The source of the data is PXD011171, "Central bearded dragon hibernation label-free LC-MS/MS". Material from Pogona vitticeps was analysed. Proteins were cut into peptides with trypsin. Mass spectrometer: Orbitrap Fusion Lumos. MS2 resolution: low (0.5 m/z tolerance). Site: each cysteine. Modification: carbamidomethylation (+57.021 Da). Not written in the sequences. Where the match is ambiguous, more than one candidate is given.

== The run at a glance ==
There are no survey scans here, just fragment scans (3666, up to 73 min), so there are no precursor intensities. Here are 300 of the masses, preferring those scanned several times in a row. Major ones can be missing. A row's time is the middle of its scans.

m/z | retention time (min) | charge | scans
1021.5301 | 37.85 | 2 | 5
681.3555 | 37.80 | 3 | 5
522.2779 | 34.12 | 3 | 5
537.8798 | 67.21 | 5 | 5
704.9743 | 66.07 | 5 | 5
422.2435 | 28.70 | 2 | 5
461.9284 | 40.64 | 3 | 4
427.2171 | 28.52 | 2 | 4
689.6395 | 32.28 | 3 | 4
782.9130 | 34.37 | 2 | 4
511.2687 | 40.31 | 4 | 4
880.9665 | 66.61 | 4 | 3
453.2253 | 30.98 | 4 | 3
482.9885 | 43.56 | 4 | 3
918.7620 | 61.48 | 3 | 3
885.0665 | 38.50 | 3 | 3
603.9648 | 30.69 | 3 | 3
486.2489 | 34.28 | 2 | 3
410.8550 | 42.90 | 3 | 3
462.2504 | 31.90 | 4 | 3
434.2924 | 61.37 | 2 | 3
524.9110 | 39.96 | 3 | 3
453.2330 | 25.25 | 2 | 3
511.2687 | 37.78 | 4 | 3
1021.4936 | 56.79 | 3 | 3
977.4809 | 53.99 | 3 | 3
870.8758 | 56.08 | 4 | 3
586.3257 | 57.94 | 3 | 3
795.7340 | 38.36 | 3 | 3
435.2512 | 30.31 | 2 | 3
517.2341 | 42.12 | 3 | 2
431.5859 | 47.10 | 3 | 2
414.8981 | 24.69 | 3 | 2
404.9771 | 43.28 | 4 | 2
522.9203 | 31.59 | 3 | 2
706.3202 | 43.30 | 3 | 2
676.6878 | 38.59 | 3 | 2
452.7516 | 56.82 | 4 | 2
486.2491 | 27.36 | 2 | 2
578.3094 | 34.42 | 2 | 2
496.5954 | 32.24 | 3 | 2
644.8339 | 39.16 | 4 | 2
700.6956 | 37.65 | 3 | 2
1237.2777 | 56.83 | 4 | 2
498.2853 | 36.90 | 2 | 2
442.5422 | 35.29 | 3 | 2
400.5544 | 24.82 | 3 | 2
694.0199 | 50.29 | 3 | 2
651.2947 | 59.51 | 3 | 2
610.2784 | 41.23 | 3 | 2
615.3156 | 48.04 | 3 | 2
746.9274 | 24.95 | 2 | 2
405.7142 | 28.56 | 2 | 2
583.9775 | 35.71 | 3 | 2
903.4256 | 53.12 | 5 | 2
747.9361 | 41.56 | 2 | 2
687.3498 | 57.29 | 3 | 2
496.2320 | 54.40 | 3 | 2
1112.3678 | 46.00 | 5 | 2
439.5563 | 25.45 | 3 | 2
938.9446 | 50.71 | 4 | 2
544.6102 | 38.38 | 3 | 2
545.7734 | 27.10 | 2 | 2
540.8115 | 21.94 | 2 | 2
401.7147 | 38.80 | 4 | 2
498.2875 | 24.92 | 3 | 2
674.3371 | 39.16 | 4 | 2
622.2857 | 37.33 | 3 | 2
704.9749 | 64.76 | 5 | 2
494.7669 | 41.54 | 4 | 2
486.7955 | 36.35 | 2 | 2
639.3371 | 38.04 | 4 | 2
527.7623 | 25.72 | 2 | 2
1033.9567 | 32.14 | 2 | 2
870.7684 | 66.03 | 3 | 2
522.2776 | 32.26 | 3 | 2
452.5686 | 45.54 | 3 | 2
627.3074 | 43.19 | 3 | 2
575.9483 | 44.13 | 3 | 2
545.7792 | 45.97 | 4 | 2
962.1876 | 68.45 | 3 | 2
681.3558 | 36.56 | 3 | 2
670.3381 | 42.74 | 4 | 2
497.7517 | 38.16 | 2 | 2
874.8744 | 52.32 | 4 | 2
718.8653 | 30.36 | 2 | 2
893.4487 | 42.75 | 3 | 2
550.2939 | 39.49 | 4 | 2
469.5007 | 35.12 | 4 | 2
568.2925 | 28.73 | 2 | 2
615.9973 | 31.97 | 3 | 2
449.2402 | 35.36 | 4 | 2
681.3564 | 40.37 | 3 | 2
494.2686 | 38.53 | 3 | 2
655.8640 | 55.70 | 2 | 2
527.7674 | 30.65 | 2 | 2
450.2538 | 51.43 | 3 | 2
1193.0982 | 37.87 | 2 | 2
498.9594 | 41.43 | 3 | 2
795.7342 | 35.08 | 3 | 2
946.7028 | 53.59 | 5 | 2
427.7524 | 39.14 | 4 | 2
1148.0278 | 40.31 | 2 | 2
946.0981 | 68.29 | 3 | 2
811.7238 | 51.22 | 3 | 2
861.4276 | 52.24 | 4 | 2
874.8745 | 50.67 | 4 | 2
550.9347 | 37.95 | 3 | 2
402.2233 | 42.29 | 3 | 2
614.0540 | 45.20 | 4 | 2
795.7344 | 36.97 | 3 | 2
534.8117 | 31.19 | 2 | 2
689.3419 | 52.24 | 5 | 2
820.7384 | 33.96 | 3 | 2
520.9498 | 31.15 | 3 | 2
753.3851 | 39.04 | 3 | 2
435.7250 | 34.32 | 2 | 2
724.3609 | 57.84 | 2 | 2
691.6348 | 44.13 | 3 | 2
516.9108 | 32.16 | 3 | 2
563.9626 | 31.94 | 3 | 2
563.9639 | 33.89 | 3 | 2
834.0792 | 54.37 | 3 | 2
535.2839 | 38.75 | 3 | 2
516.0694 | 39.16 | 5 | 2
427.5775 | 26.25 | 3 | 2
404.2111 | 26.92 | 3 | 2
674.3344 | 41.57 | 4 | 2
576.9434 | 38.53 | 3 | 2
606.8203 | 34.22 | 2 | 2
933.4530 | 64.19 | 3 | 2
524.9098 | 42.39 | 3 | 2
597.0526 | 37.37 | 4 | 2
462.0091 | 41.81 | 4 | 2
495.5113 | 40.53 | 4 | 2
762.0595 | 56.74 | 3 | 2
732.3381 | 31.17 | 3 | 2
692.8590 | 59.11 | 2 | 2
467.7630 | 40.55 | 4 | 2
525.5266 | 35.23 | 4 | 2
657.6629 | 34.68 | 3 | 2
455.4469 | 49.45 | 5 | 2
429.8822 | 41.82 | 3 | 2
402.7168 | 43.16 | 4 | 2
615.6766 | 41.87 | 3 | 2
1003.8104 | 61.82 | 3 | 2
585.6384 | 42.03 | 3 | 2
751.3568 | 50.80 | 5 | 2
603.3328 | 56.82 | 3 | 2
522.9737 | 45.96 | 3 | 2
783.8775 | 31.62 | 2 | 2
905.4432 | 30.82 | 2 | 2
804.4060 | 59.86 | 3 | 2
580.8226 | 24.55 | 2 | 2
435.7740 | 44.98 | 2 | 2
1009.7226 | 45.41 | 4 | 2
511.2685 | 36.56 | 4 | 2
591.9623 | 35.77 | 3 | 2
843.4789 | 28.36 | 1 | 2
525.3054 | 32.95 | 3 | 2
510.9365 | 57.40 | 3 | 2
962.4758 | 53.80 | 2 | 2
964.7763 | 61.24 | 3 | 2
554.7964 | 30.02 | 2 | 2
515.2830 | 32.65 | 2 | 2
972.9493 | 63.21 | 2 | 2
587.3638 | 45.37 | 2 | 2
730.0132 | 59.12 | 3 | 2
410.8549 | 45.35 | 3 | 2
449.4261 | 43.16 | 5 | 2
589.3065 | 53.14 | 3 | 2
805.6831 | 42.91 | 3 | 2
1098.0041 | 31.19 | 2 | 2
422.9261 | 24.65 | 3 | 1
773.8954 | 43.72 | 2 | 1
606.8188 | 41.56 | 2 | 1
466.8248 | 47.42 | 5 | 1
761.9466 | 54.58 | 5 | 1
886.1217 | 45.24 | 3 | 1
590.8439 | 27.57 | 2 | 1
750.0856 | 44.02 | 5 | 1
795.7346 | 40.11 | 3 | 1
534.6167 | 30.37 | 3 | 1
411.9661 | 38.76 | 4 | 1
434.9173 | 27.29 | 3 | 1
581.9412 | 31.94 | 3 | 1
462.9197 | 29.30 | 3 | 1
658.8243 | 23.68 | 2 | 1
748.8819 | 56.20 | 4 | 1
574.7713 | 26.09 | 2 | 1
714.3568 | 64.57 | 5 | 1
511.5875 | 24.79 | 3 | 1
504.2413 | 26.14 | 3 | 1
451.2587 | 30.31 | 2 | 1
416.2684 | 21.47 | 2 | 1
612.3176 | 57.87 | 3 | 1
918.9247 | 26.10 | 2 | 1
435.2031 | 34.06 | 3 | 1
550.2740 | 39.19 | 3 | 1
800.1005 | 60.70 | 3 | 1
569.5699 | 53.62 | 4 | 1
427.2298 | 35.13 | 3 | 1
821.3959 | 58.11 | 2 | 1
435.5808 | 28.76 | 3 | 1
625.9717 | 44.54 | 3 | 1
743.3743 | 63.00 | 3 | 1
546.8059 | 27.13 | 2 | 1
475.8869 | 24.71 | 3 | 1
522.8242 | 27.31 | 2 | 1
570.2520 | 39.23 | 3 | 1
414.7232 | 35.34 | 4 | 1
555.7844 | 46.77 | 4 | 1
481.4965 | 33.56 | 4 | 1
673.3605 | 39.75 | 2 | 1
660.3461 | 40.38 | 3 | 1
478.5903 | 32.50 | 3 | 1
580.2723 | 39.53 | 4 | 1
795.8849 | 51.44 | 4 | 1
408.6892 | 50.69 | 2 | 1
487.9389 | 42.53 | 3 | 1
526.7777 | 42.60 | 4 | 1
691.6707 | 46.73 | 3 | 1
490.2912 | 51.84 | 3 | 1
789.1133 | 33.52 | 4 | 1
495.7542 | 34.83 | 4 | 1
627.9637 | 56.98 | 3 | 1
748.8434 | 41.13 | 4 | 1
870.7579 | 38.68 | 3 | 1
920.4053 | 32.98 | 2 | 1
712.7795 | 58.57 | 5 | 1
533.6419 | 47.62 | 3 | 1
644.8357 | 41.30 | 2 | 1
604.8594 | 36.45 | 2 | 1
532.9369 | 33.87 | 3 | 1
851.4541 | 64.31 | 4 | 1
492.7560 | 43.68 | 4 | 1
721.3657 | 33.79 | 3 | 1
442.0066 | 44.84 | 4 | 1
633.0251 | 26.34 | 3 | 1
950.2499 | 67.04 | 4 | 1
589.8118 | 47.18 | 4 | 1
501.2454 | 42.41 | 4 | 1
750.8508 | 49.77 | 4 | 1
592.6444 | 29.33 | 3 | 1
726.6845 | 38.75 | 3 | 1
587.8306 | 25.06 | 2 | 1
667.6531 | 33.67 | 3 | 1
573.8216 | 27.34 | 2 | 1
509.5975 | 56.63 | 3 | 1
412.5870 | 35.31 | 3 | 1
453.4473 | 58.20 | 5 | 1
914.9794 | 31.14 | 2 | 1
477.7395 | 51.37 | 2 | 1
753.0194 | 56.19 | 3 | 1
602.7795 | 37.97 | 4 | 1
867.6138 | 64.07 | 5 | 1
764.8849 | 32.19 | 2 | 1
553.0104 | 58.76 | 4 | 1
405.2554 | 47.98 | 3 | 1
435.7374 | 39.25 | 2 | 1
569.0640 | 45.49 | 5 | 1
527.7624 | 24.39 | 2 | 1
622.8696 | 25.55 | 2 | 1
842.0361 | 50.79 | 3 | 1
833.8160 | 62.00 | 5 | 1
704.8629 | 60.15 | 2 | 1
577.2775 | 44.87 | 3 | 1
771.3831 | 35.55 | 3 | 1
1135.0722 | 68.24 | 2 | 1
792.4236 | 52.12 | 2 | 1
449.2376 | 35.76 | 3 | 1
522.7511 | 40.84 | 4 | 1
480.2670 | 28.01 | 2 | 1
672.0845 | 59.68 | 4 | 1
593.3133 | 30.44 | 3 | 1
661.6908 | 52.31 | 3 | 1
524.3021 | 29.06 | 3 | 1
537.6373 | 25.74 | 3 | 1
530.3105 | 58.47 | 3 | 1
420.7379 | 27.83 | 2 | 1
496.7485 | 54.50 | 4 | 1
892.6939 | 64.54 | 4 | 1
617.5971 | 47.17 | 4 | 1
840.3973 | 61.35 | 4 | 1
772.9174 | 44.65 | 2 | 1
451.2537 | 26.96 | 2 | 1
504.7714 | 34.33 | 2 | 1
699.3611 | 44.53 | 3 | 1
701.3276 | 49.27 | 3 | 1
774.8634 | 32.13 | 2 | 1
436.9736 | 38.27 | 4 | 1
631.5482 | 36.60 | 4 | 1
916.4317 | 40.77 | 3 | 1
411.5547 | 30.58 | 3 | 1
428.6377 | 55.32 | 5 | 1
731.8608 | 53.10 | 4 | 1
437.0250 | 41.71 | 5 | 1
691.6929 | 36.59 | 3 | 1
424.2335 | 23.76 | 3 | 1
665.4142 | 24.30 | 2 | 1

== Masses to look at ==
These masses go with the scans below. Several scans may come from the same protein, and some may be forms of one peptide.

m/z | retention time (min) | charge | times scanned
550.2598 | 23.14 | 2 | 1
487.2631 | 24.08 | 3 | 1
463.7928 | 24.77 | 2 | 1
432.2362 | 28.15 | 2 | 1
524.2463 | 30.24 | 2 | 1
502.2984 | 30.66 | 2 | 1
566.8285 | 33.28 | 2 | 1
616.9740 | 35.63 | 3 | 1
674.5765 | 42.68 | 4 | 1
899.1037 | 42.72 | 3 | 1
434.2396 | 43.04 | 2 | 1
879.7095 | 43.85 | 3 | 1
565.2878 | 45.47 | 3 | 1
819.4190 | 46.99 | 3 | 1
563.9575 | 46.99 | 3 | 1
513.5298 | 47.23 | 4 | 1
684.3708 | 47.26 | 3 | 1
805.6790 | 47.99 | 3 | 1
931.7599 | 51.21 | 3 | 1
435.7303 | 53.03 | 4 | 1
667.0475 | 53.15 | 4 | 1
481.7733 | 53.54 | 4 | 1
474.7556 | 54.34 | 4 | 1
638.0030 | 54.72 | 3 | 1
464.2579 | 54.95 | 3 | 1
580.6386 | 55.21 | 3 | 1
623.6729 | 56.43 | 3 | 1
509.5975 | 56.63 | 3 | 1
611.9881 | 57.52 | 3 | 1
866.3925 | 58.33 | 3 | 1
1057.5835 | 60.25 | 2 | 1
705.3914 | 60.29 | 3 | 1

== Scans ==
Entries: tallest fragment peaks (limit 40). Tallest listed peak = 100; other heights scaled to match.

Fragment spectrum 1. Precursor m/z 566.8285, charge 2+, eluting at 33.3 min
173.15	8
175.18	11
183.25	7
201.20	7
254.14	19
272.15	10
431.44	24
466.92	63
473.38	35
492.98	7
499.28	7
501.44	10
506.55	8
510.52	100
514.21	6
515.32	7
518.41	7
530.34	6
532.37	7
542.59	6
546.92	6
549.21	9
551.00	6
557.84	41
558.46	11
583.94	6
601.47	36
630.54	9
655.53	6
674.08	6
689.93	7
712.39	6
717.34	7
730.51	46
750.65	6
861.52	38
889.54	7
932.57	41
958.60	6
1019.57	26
Sequence: LSAMEKGKLR, very strong
Matched peaks:
173.15: a2
175.18: y1
183.25: b2-H2O
201.20: b2
254.14: b3-H2O
272.15: b3
431.44: y7++
466.92: y8++
473.38: y4
501.44: y9-H2O++
510.52: y9++
514.21: b5-H2O
532.37: b5
557.84: prec-H2O++
601.47: y5
712.39: y6-H2O
717.34: b7
730.51: y6
861.52: y7
932.57: y8
958.60: b9
1019.57: y9

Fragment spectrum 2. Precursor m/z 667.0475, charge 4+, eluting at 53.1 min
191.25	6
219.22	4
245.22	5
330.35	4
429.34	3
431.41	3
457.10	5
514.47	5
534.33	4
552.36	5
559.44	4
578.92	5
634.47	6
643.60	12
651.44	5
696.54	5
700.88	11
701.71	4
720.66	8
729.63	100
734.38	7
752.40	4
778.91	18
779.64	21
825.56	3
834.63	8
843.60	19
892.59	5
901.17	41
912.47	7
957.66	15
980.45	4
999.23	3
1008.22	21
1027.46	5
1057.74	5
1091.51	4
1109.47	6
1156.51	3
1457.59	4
Sequence: SMEGFVTLDEVGDEEDSEHQKQR, very strong
Matched peaks:
191.25: a2
219.22: b2
431.41: y3
457.10: y7++
514.47: y8++
534.33: b5-H2O
552.36: b5
559.44: y4
578.92: y9++
643.60: y10++
651.44: b6
696.54: y5
700.88: y11++
720.66: y12-H2O++
729.63: y12++
734.38: b7-H2O
752.40: b7
778.91: y13++
825.56: y6
834.63: y14-H2O++
843.60: y14++
901.17: y15++
912.47: y7
957.66: y16++
980.45: b9
999.23: y17-H2O++
1008.22: y17++
1027.46: y8
1057.74: y18++
1091.51: b10-H2O
1109.47: b10
1156.51: y9
1457.59: y12

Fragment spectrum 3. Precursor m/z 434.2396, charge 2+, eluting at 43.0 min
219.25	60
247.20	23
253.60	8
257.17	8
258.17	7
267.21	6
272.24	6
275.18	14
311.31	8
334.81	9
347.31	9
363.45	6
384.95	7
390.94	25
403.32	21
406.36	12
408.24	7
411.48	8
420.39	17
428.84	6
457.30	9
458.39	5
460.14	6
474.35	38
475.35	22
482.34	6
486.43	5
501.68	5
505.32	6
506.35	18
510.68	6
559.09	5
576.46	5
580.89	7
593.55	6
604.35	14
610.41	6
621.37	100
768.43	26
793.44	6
Sequence: VFFAKQQ, very strong
Matched peaks:
219.25: a2
247.20: b2
257.17: y2-H2O
275.18: y2
311.31: y5++
403.32: y3
457.30: y4-NH3
474.35: y4
576.46: b5-NH3
604.35: y5-NH3
621.37: y5
768.43: y6

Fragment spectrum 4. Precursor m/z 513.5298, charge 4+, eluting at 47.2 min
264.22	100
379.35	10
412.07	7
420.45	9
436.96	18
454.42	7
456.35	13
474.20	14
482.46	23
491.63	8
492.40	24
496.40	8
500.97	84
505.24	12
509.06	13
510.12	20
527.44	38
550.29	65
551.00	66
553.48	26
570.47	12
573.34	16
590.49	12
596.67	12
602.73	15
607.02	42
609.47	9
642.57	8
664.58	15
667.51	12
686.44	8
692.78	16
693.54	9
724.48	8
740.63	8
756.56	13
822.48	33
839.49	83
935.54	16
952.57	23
Sequence: VRILANGDIVQDDDPRVR, very strong
Matched peaks:
264.22: y4++
379.35: y6++
420.45: b8++
436.96: y7++
454.42: a4
482.46: b4
509.06: prec-H2O++++
527.44: y4
550.29: y9++
553.48: b5
590.49: b11++
607.02: y10++
642.57: y5
664.58: y11++
667.51: b6
692.78: y12++
724.48: b7
822.48: b8-NH3
839.49: b8
952.57: b9

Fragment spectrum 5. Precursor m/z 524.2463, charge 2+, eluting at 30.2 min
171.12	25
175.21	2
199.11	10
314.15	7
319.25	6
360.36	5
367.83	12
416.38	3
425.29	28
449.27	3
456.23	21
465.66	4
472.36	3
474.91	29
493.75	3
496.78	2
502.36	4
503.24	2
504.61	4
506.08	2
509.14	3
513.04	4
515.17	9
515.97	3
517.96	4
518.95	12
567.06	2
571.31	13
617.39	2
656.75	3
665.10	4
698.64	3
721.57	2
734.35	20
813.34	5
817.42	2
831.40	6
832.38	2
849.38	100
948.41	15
Sequence: VVDYDHGSR, very strong
Matched peaks:
171.12: a2
175.21: y1
199.11: b2
314.15: b3
319.25: y3
367.83: y6++
425.29: y7++
449.27: a4
456.23: y4
474.91: y8++
515.17: prec-H2O++
571.31: y5
734.35: y6
831.40: y7-H2O
849.38: y7
948.41: y8

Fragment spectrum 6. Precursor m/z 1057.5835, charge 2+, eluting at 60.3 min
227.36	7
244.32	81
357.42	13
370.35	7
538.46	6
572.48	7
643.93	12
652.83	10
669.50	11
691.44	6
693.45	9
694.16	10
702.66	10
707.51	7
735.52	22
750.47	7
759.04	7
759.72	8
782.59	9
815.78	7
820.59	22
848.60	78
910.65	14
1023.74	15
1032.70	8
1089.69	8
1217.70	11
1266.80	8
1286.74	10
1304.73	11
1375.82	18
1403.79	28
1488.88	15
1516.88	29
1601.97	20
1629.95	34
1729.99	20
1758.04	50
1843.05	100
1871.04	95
Sequence: SRNITYLPSGQSVLLQLPQ, very strong
Matched peaks:
244.32: y2 or b2
357.42: y3
572.48: b5
643.93: b12-H2O++
652.83: b12++
693.45: y6-H2O
702.66: b13++
707.51: a6
735.52: b6
759.04: b14++
815.78: b15++
820.59: a7
848.60: b7
1032.70: b9
1089.69: b10
1217.70: b11
1266.80: y12
1286.74: b12-H2O
1304.73: b12
1375.82: a13
1403.79: b13
1488.88: a14
1516.88: b14
1601.97: a15
1629.95: b15
1729.99: a16
1758.04: b16
1843.05: a17
1871.04: y17

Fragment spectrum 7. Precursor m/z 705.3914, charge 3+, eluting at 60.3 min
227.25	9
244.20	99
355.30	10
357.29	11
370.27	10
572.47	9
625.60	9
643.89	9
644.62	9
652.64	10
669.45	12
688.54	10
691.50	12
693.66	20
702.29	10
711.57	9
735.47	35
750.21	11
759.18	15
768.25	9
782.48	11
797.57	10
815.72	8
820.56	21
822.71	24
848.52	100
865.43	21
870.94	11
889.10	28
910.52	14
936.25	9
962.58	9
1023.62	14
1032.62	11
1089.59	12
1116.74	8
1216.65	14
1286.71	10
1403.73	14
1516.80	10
The same neutral mass as scan 6, in a different charge state and at about the same time. Recurring here: scan 6's b9, b10, b13, b13++, b14, b14++, b15++ and y3.
Sequence: SRNITYLPSGQSVLLQLPQ, very strong
Matched peaks:
244.20: y2 or b2
357.29: y3
572.47: b5
643.89: b12-H2O++
693.66: b13-H2O++
702.29: b13++
711.57: y6
735.47: b6
759.18: b14++
815.72: b15++
820.56: a7
848.52: b7
936.25: b17++
1032.62: b9
1089.59: b10
1286.71: b12-H2O
1403.73: b13
1516.80: b14

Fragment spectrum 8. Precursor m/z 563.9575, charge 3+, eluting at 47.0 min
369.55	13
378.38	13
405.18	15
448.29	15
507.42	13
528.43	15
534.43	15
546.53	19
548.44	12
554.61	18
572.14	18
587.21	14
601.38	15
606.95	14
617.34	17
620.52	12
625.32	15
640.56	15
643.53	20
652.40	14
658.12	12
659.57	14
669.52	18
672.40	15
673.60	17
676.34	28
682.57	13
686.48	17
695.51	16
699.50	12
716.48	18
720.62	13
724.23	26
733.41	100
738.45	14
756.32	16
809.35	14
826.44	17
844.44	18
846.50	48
Sequence: QVKESNSALGIDCLR, strong
Matched peaks:
448.29: y3
676.34: y5
686.48: b6
733.41: y6
826.44: b8-H2O
844.44: b8
846.50: y7

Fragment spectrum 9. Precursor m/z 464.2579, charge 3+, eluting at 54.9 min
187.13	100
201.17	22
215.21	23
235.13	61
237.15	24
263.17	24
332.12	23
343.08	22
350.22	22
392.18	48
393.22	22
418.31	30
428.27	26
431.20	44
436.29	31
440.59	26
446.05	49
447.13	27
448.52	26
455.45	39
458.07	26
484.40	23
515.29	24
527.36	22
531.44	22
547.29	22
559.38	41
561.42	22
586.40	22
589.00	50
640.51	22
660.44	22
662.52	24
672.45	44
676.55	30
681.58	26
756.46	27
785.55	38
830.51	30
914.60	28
Sequence: DVDFELIKVQGK, very strong
Matched peaks:
187.13: a2
215.21: b2
332.12: y3
431.20: y4
458.07: y8++
531.44: y9++
559.38: y5
589.00: y10++
672.45: y6
785.55: y7
914.60: y8

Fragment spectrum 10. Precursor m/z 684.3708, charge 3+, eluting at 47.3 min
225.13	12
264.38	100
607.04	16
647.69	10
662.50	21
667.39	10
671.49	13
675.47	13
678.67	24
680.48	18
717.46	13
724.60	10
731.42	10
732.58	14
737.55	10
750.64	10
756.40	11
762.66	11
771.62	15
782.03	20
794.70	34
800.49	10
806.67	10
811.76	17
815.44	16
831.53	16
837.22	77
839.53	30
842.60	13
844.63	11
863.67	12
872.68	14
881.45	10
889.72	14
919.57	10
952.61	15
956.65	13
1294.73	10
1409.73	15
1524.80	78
The same neutral mass as scan 4, in a different charge state and at about the same time. Shared peaks include scan 4's b6, b7, b8, b9, y4++ and y10++.
Sequence: VRILANGDIVQDDDPRVR, very strong
Matched peaks:
264.38: y4++
607.04: y10++
667.39: b6
678.67: prec-H2O+++
724.60: b7
811.76: b15++
839.53: b8
889.72: b16++ or y16-H2O++
952.61: b9
1294.73: b12
1409.73: b13
1524.80: b14

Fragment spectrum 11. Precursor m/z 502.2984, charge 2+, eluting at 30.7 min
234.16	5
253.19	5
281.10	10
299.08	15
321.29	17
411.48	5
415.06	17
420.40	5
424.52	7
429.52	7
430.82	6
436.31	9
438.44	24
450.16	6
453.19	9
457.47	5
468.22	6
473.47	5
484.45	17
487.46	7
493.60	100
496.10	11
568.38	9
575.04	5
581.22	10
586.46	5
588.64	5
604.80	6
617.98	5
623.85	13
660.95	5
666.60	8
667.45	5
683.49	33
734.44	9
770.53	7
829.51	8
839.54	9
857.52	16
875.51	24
Sequence: LRLGKDSSK, moderate
Matched peaks:
234.16: y2
253.19: b2-NH3
321.29: y3
436.31: y4
493.60: prec-H2O++
568.38: b5
683.49: b6
734.44: y7
770.53: b7
829.51: a8
839.54: b8-H2O
857.52: b8

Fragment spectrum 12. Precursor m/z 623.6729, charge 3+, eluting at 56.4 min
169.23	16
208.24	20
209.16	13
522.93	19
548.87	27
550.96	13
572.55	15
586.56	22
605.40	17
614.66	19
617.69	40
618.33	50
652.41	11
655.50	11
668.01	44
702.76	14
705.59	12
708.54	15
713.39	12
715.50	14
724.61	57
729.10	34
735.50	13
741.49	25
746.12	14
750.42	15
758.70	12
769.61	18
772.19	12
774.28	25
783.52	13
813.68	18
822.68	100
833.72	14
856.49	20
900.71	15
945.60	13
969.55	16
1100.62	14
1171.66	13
Sequence: QPPVLYAMLDHSRLTK, very strong
Matched peaks:
208.24: b2-H2O
548.87: y14+++
550.96: y9++
586.56: y10++
617.69: prec-H2O+++
668.01: y11++
715.50: y12-H2O++
724.61: y12++
741.49: y6
746.12: b13-H2O++
769.61: b7
774.28: y13++
813.68: y14-H2O++
822.68: y14++
856.49: y7
969.55: y8
1100.62: y9
1171.66: y10

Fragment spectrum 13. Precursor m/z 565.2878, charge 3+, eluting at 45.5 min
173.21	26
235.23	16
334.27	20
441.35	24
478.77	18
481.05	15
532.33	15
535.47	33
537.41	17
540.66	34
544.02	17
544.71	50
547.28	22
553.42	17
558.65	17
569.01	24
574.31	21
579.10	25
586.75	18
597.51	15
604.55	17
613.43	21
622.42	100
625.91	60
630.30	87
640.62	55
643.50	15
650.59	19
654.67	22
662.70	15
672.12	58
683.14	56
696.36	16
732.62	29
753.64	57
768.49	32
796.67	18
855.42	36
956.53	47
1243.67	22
Sequence: TSYVSSLTSQSHQIR, very strong
Matched peaks:
334.27: b3-H2O
478.77: y8++
535.47: y9++
553.42: y4
579.10: y10++
613.43: y11-H2O++
622.42: y11++
672.12: y12++
753.64: y13++
768.49: y6
855.42: y7
956.53: y8
1243.67: y11

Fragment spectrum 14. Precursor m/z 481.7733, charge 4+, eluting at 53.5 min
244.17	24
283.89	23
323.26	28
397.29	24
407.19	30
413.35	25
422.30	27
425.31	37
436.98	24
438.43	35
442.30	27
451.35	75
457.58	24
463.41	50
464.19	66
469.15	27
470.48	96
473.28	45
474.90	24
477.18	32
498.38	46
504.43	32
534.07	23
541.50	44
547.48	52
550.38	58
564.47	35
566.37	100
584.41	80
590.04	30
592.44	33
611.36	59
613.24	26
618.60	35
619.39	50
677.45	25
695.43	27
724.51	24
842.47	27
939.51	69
Sequence: NAKIAILTCPFEPPKPK, very strong
Matched peaks:
244.17: y2
283.89: y5++
413.35: b8++
451.35: y4-H2O
469.15: y4
470.48: y8++
498.38: b5
550.38: y9++
566.37: y5
611.36: b6
677.45: y6-H2O
695.43: y6
724.51: b7
842.47: y7
939.51: y8

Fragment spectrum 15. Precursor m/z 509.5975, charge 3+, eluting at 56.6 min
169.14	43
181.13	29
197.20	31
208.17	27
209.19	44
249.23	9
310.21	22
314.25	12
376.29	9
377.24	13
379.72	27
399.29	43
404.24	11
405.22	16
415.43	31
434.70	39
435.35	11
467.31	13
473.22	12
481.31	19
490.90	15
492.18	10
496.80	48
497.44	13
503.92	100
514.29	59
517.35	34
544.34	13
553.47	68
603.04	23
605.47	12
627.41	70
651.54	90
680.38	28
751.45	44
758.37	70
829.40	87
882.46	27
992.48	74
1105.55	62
Relative to scan 12, this peptide measures about 342.23 Da lighter. Shifted by that mass, divided by the ion's charge: that scan's y6 to 399.29 (y3 here), y7 to 514.29 (y4 here), y8 to 627.41 (y5 here), y9 to 758.37 (y6 here), y9++ to 379.72 (y6++ here).
Sequence: QPPVLYAMLDHSR, very strong
Matched peaks:
208.17: b2-H2O
314.25: y5++
376.29: b7-H2O++
379.72: y6++
399.29: y3
404.24: b4-H2O
405.22: b4-NH3
415.43: y7++
434.70: y11+++
467.31: y12+++
496.80: y8++
503.92: prec-H2O+++
514.29: y4
517.35: b5-H2O
544.34: y9-H2O++
553.47: y9++
603.04: y10++
627.41: y5
651.54: y11++
680.38: b6-H2O
751.45: b7-H2O
758.37: y6
829.40: y7
882.46: b8-H2O
992.48: y8
1105.55: y9

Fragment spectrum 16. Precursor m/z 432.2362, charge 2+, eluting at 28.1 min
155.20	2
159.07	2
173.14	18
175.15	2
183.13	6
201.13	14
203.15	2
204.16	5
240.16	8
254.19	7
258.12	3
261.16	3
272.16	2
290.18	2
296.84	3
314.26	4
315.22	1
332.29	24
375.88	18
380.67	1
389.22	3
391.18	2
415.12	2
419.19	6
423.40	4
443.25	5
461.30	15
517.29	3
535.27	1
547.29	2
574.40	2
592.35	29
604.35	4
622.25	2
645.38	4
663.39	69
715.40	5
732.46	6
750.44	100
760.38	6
Relative to scan 1, the neutral mass is about 269.18 Da lighter. The peaks in common include scan 1's b2 and b3. Moved by the same mass, divided by the ion's charge: that scan's y4 to 204.16 (y2 here), y5 to 332.29 (y3 here), y6 to 461.30 (y4 here), y7 to 592.35 (y5 here), y7++ to 296.84 (y5++ here).
Sequence: LSAMEKGK, very strong
Matched peaks:
173.14: a2
183.13: b2-H2O
201.13: b2
204.16: y2
254.19: b3-H2O
272.16: b3
296.84: y5++
314.26: y3-H2O
332.29: y3
375.88: y7++
423.40: prec-H2O++
443.25: y4-H2O
461.30: y4
592.35: y5
645.38: y6-H2O
663.39: y6
732.46: y7-H2O
750.44: y7

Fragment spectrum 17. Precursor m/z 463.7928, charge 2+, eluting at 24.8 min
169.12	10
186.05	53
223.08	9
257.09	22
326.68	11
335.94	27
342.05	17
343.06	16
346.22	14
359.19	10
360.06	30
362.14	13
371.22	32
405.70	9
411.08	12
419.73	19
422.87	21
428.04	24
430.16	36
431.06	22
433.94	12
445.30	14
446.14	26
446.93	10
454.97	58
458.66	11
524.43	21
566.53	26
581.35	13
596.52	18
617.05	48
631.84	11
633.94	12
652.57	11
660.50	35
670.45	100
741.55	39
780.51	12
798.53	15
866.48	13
Sequence: ANAPKVKAK, very strong
Matched peaks:
169.12: b2-NH3
186.05: b2
257.09: b3
335.94: y6++
346.22: y3
371.22: y7++
445.30: y4
454.97: prec-H2O++
581.35: b6
670.45: y6
741.55: y7
780.51: b8

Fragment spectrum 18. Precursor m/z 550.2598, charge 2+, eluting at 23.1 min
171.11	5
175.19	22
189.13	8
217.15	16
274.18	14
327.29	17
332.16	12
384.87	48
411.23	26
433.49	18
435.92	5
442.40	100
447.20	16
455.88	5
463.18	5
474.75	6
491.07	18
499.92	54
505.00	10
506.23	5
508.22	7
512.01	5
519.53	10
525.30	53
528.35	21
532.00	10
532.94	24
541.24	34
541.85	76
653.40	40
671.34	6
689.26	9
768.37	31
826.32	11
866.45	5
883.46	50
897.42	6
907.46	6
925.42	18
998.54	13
Sequence: no peptide assigned

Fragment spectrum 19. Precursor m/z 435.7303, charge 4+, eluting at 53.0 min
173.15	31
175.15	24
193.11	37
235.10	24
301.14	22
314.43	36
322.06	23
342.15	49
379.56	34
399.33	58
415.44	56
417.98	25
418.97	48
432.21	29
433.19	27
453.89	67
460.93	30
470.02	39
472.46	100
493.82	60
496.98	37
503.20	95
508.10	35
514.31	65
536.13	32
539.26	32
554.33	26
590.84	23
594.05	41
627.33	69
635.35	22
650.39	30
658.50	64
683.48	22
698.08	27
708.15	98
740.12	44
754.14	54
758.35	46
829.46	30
Relative to scan 15, the neutral mass is about 213.12 Da heavier. Recurring here: scan 15's y3, y4, y5, y6, y7, y7++ and y8++.
Sequence: GRQPPVLYAMLDHSR, very strong
Matched peaks:
175.15: y1
342.15: b3
399.33: y3
415.44: y7++
493.82: b13+++
496.98: y8++
514.31: y4
536.13: b5
627.33: y5
635.35: b6
740.12: b13++
758.35: y6
829.46: y7

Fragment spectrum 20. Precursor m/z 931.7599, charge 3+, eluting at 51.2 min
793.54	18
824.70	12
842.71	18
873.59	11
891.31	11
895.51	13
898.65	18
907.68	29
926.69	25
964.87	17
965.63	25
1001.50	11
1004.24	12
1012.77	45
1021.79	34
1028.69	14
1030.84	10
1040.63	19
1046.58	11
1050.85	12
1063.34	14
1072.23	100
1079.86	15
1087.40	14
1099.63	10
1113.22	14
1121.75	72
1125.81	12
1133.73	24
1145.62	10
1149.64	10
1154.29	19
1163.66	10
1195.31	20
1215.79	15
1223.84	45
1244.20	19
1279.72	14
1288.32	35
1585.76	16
Compared with scan 2, this peptide measures about 128.10 Da heavier. Shifted by that mass, divided by the ion's charge: that scan's y5 to 824.70 (y6 here), y7 to 1040.63 (y8 here), y12 to 1585.76 (y13 here), y12++ to 793.54 (y13++ here), y14++ to 907.68 (y15++ here).
Sequence: SMEGFVTLDEVGDEEDSEHQKQRK, very strong
Matched peaks:
793.54: y13++
824.70: y6
907.68: y15++
964.87: y16++
1021.79: y17++
1040.63: y8
1072.23: y18++
1121.75: y19++
1195.31: y20++
1223.84: y21++
1288.32: y22++
1585.76: y13

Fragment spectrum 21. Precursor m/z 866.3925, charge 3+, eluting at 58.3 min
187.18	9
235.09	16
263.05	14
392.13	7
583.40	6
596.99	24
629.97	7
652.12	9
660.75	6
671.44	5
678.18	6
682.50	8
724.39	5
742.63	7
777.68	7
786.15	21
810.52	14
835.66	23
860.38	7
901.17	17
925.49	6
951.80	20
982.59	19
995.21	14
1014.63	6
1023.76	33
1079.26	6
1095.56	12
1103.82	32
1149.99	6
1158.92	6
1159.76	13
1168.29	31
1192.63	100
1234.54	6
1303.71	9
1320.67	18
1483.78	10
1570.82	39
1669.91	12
Sequence: MMECGSTMVSYQPLGDKVNFFR, very strong
Matched peaks:
235.09: a2
263.05: b2
392.13: b3
583.40: y4
596.99: y10++
652.12: y11-H2O++
660.75: y11++
678.18: b6-H2O
682.50: y5
742.63: y12++
786.15: y13++
810.52: y6
835.66: y14++
860.38: prec-H2O+++
901.17: y15++
925.49: y7
951.80: y16++
982.59: y8
995.21: y17++
1014.63: y18-H2O++
1023.76: y18++
1095.56: y9
1103.82: y19++
1158.92: y20-H2O++
1159.76: y20-NH3++
1168.29: y20++
1192.63: y10
1303.71: y11-NH3
1320.67: y11
1483.78: y12
1570.82: y13
1669.91: y14

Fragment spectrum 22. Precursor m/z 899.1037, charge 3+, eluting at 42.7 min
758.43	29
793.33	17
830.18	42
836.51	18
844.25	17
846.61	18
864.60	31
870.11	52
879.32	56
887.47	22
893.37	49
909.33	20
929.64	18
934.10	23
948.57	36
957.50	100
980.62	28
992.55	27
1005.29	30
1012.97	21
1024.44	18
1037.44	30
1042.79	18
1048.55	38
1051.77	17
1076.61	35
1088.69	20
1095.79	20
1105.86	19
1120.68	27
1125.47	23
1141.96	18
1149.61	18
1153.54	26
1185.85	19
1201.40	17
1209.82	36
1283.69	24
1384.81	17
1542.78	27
Sequence: LREDEN[+0.9840]AQPVGTTYQKTDAAVEMK, moderate or LREDENAQ[+0.9840]PVGTTYQKTDAAVEMK, very weak
These differ only in where the modification sits.
Matched peaks (best match):
758.43: b6
864.60: y8
870.11: y16++
893.37: prec-H2O+++
934.10: y17++
957.50: b8
992.55: y9
1024.44: b18++
1037.44: b9-NH3
1095.79: b20++
1120.68: y10
1153.54: b10
1209.82: b22++
1283.69: y11
1384.81: y12
1542.78: y14

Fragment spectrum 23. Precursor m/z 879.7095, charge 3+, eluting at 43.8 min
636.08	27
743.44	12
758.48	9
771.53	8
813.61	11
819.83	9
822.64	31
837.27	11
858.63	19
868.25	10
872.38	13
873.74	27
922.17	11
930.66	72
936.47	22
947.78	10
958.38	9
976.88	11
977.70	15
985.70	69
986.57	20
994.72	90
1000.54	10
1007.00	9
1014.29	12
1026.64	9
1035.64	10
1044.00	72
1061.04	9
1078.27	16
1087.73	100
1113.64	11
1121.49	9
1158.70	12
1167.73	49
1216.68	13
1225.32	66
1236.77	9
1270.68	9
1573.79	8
Sequence: STDCSVQTDEEDNGEWEQPVRR, strong
Matched peaks:
636.08: y10++
813.61: y13-H2O++
822.64: y13++
873.74: prec-H2O+++
930.66: y15++
994.72: y16++
1044.00: y17++
1087.73: y18++
1158.70: y19-H2O++
1167.73: y19++
1225.32: y20++
1270.68: y10

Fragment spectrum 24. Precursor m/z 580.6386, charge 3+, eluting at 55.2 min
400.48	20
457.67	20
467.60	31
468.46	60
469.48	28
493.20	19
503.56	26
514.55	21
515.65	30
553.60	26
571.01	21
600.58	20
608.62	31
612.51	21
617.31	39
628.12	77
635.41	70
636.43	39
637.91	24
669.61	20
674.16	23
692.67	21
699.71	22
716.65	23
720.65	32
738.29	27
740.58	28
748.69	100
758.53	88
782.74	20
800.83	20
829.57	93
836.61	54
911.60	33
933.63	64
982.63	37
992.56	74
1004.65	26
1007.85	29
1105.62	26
The same neutral mass as scan 19, at another charge, but 2 min later. The peaks in common include that scan's b6, y6 and y7.
Sequence: GRQPPVLYAMLDHSR, strong
Matched peaks:
553.60: y9++
635.41: b6
758.53: y6
829.57: y7
911.60: b8
982.63: b9
992.56: y8
1105.62: y9

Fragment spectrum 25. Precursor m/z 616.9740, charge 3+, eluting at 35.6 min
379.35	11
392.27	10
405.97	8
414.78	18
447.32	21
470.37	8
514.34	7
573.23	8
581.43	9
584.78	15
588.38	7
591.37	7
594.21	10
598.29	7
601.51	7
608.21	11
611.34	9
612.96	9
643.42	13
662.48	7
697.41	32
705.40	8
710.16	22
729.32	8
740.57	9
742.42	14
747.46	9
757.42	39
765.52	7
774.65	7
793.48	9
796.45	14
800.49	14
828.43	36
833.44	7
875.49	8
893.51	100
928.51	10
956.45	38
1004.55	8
Sequence: LREDENAQPVGTTYQK, strong
Matched peaks:
379.35: b6++
414.78: b7++
447.32: y8++
514.34: b4
611.34: prec-H2O+++
643.42: b5
697.41: y6
729.32: a6
757.42: b6
796.45: y7
828.43: b7
875.49: y8-H2O
893.51: y8
956.45: b8
1004.55: y9-NH3

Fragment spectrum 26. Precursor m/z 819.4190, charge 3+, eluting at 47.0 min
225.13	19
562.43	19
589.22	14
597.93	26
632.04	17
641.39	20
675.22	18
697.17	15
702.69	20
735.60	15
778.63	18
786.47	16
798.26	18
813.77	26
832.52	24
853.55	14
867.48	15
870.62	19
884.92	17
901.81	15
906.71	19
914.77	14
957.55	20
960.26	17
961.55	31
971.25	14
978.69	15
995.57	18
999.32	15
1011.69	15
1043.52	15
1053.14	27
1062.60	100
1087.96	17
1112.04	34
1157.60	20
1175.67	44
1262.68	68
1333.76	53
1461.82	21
Sequence: SHENKTVAQQASLTEQRLTVES, very strong
Matched peaks:
225.13: b2
562.43: b10++
597.93: b11++
632.04: y11++
641.39: b12++
786.47: y14-H2O++
813.77: prec-H2O+++
832.52: y7
867.48: b8
961.55: y8
995.57: b9
1011.69: b18++
1053.14: b19-H2O++
1062.60: y9
1112.04: b20++
1157.60: y10-H2O
1175.67: y10
1262.68: y11
1333.76: y12
1461.82: y13

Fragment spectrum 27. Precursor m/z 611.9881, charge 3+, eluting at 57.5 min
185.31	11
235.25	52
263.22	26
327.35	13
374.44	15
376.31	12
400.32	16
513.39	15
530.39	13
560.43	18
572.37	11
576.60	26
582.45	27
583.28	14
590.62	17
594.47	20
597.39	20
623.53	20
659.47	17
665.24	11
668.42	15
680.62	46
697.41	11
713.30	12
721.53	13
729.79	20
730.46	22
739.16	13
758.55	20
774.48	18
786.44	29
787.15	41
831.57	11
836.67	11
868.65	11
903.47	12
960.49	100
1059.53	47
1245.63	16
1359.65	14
Sequence: YVLVNWVGEDVADARK, very strong
Matched peaks:
235.25: a2
263.22: b2
374.44: y3
376.31: b3
530.39: y10++
560.43: y5
572.37: b5-NH3
623.53: y11++
659.47: y6
680.62: y12++
729.79: y13++
758.55: b6-NH3
774.48: y7
786.44: y14++
903.47: y8
960.49: y9
1059.53: y10
1245.63: y11
1359.65: y12

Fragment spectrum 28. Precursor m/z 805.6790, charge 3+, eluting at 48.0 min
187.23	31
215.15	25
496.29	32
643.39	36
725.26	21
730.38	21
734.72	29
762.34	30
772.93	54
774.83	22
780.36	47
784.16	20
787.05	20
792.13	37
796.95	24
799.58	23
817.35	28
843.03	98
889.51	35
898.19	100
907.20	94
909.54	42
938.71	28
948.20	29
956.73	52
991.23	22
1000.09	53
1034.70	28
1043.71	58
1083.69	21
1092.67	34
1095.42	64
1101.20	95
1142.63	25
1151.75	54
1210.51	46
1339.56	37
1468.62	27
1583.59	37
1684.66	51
Sequence: ITDSSVQTDEEDGEEHFYASR, very strong
Matched peaks:
187.23: a2
215.15: b2
496.29: y4
643.39: y5
734.72: y12++
780.36: y6
792.13: y13++
799.58: prec-H2O+++
843.03: y14++
907.20: y15++
909.54: y7
956.73: y16++
991.23: y17-H2O++ or y17-NH3++
1000.09: y17++
1034.70: y18-H2O++
1043.71: y18++
1095.42: y9
1101.20: y19++
1142.63: y20-H2O++
1151.75: y20++
1210.51: y10
1339.56: y11
1468.62: y12
1583.59: y13
1684.66: y14

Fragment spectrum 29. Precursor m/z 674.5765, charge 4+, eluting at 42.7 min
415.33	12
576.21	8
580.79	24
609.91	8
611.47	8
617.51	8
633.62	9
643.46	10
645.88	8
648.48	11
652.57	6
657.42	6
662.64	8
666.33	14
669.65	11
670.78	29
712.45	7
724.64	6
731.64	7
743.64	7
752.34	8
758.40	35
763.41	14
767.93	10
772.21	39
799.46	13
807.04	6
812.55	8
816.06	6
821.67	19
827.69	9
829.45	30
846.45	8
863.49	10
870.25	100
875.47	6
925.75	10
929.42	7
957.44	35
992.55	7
Sequence: LREDEN[+0.9840]AQPVGTTYQKTDAAVEMK, strong
Matched peaks:
415.33: b7++
643.46: b5
648.48: y6
743.64: y13++
758.40: b6
763.41: y7
772.21: y14++
821.67: y15++
829.45: b7
846.45: y8-H2O
870.25: y16++
957.44: b8
992.55: y9

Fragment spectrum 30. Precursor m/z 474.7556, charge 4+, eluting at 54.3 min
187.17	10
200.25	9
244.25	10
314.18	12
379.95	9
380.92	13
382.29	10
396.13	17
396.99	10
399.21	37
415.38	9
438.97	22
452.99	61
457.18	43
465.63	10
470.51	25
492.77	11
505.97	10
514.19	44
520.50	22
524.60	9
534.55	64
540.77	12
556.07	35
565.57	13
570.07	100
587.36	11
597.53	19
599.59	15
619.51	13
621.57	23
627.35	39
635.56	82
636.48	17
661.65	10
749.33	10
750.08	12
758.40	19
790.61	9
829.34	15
Against scan 19, this peptide measures about 156.10 Da heavier. Recurring here: that scan's y3, y4, y5, y6, y7 and y7++.
Sequence: RGRQPPVLYAMLDHSR, strong
Matched peaks:
200.25: y3++
314.18: y5++
399.21: y3
415.38: y7++
452.99: b8++
470.51: prec-H2O++++
514.19: y4
534.55: b9++
570.07: b10++
627.35: y5
635.56: b11++
749.33: b13++
758.40: y6
829.34: y7

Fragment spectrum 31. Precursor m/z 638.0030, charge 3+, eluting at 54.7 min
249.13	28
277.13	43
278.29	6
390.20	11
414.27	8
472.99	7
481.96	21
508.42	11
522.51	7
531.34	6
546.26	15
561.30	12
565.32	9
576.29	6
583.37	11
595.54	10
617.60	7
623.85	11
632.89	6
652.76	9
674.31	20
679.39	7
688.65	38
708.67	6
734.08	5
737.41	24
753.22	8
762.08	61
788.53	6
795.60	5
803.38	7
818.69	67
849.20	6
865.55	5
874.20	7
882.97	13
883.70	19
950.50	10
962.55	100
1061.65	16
Sequence: FELFADKVPKTAENFR, very strong
Matched peaks:
249.13: a2
277.13: b2
390.20: b3
472.99: y8-H2O++
481.96: y8++
508.42: y13+++
522.51: y9-H2O++
531.34: y9++
546.26: y14+++
565.32: y4
595.54: y10++
652.76: y11++
674.31: b12++
679.39: y12-H2O++
688.65: y12++
737.41: y6
762.08: y13++
818.69: y14++
865.55: y7
882.97: y15++
950.50: b8
962.55: y8
1061.65: y9

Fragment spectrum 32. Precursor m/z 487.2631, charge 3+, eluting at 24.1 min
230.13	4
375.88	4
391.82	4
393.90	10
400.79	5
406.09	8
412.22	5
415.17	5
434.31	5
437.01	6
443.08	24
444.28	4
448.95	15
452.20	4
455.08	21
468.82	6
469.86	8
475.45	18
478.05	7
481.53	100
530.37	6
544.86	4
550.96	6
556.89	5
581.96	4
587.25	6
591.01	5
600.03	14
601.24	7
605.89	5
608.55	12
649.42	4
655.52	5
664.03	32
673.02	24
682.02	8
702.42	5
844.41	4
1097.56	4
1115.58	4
Sequence: unassigned

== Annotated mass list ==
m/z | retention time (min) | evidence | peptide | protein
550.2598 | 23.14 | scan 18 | not assigned | -
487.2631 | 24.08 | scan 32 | not assigned | -
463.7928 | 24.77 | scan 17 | ANAPKVKAK | GLUD1
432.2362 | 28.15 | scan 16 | LSAMEKGK | MPZ
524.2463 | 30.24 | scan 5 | VVDYDHGSR | MATR3
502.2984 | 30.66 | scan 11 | LRLGKDSSK (uncertain) | MPZ, if the peptide is right
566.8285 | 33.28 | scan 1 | LSAMEKGKLR | MPZ
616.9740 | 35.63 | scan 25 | LREDENAQPVGTTYQK | DBN1
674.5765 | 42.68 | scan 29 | LREDEN[+0.9840]AQPVGTTYQKTDAAVEMK | DBN1
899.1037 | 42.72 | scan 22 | LREDEN[+0.9840]AQPVGTTYQKTDAAVEMK (site uncertain) | DBN1
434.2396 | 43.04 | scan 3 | VFFAKQQ | PRDX2
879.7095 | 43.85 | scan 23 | STDCSVQTDEEDNGEWEQPVRR | BSN
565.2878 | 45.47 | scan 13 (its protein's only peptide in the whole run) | TSYVSSLTSQSHQIR | CACNA1B (rests on one peptide)
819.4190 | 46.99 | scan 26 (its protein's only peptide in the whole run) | SHENKTVAQQASLTEQRLTVES | RAP1GDS1 (rests on one peptide)
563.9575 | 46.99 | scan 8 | QVKESNSALGIDCLR | CCT5
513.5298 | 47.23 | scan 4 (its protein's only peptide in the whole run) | VRILANGDIVQDDDPRVR | FAM241B (rests on one peptide)
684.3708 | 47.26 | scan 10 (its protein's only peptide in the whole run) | VRILANGDIVQDDDPRVR | FAM241B (rests on one peptide)
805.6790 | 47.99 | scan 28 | ITDSSVQTDEEDGEEHFYASR | BSN
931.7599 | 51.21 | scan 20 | SMEGFVTLDEVGDEEDSEHQKQRK | MATR3
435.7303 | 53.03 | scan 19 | GRQPPVLYAMLDHSR | MPZ
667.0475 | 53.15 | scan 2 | SMEGFVTLDEVGDEEDSEHQKQR | MATR3
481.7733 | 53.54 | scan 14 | NAKIAILTCPFEPPKPK | CCT5
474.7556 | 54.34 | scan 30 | RGRQPPVLYAMLDHSR | MPZ
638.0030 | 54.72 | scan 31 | FELFADKVPKTAENFR | PPIA
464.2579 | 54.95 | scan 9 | DVDFELIKVQGK | CCT5
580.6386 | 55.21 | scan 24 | GRQPPVLYAMLDHSR | MPZ
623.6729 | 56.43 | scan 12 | QPPVLYAMLDHSRLTK | MPZ
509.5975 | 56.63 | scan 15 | QPPVLYAMLDHSR | MPZ
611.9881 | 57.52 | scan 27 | YVLVNWVGEDVADARK | DBN1
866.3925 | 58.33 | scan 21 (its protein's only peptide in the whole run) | MMECGSTMVSYQPLGDKVNFFR | GAD2 (rests on one peptide)
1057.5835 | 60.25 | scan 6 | SRNITYLPSGQSVLLQLPQ | PHB1
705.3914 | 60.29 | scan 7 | SRNITYLPSGQSVLLQLPQ | PHB1

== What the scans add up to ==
- Scans 1, 12, 15, 16, 19, 24 and 30: 6 peptides of Myelin protein P0 (MPZ, A0A6J0U461). These scans cover residues 194-203 and 211-229 of its 248 residues. Scan 11 may belong here too.
- Scans 2, 5 and 20: 3 peptides of Matrin-3 isoform X1 (MATR3, A0A6J0T8A5). These scans cover residues 200-208 and 719-742 of its 883 residues.
- Scans 8, 9 and 14: 3 peptides of T-complex protein 1 subunit epsilon (CCT5, A0A6J0V848). These scans cover residues 203-214, 245-261 and 481-495 of its 541 residues.
- Scans 22, 25, 27 and 29: 3 peptides of Drebrin isoform X1 (DBN1, A0ABM5FKS5). These scans cover residues 80-95 and 150-173 of its 718 residues.
- Scans 23 and 28: 2 peptides of Protein bassoon isoform X1 (BSN, A0ABM5FKL8). These scans cover residues 2623-2643 and 2650-2671 of its 4044 residues.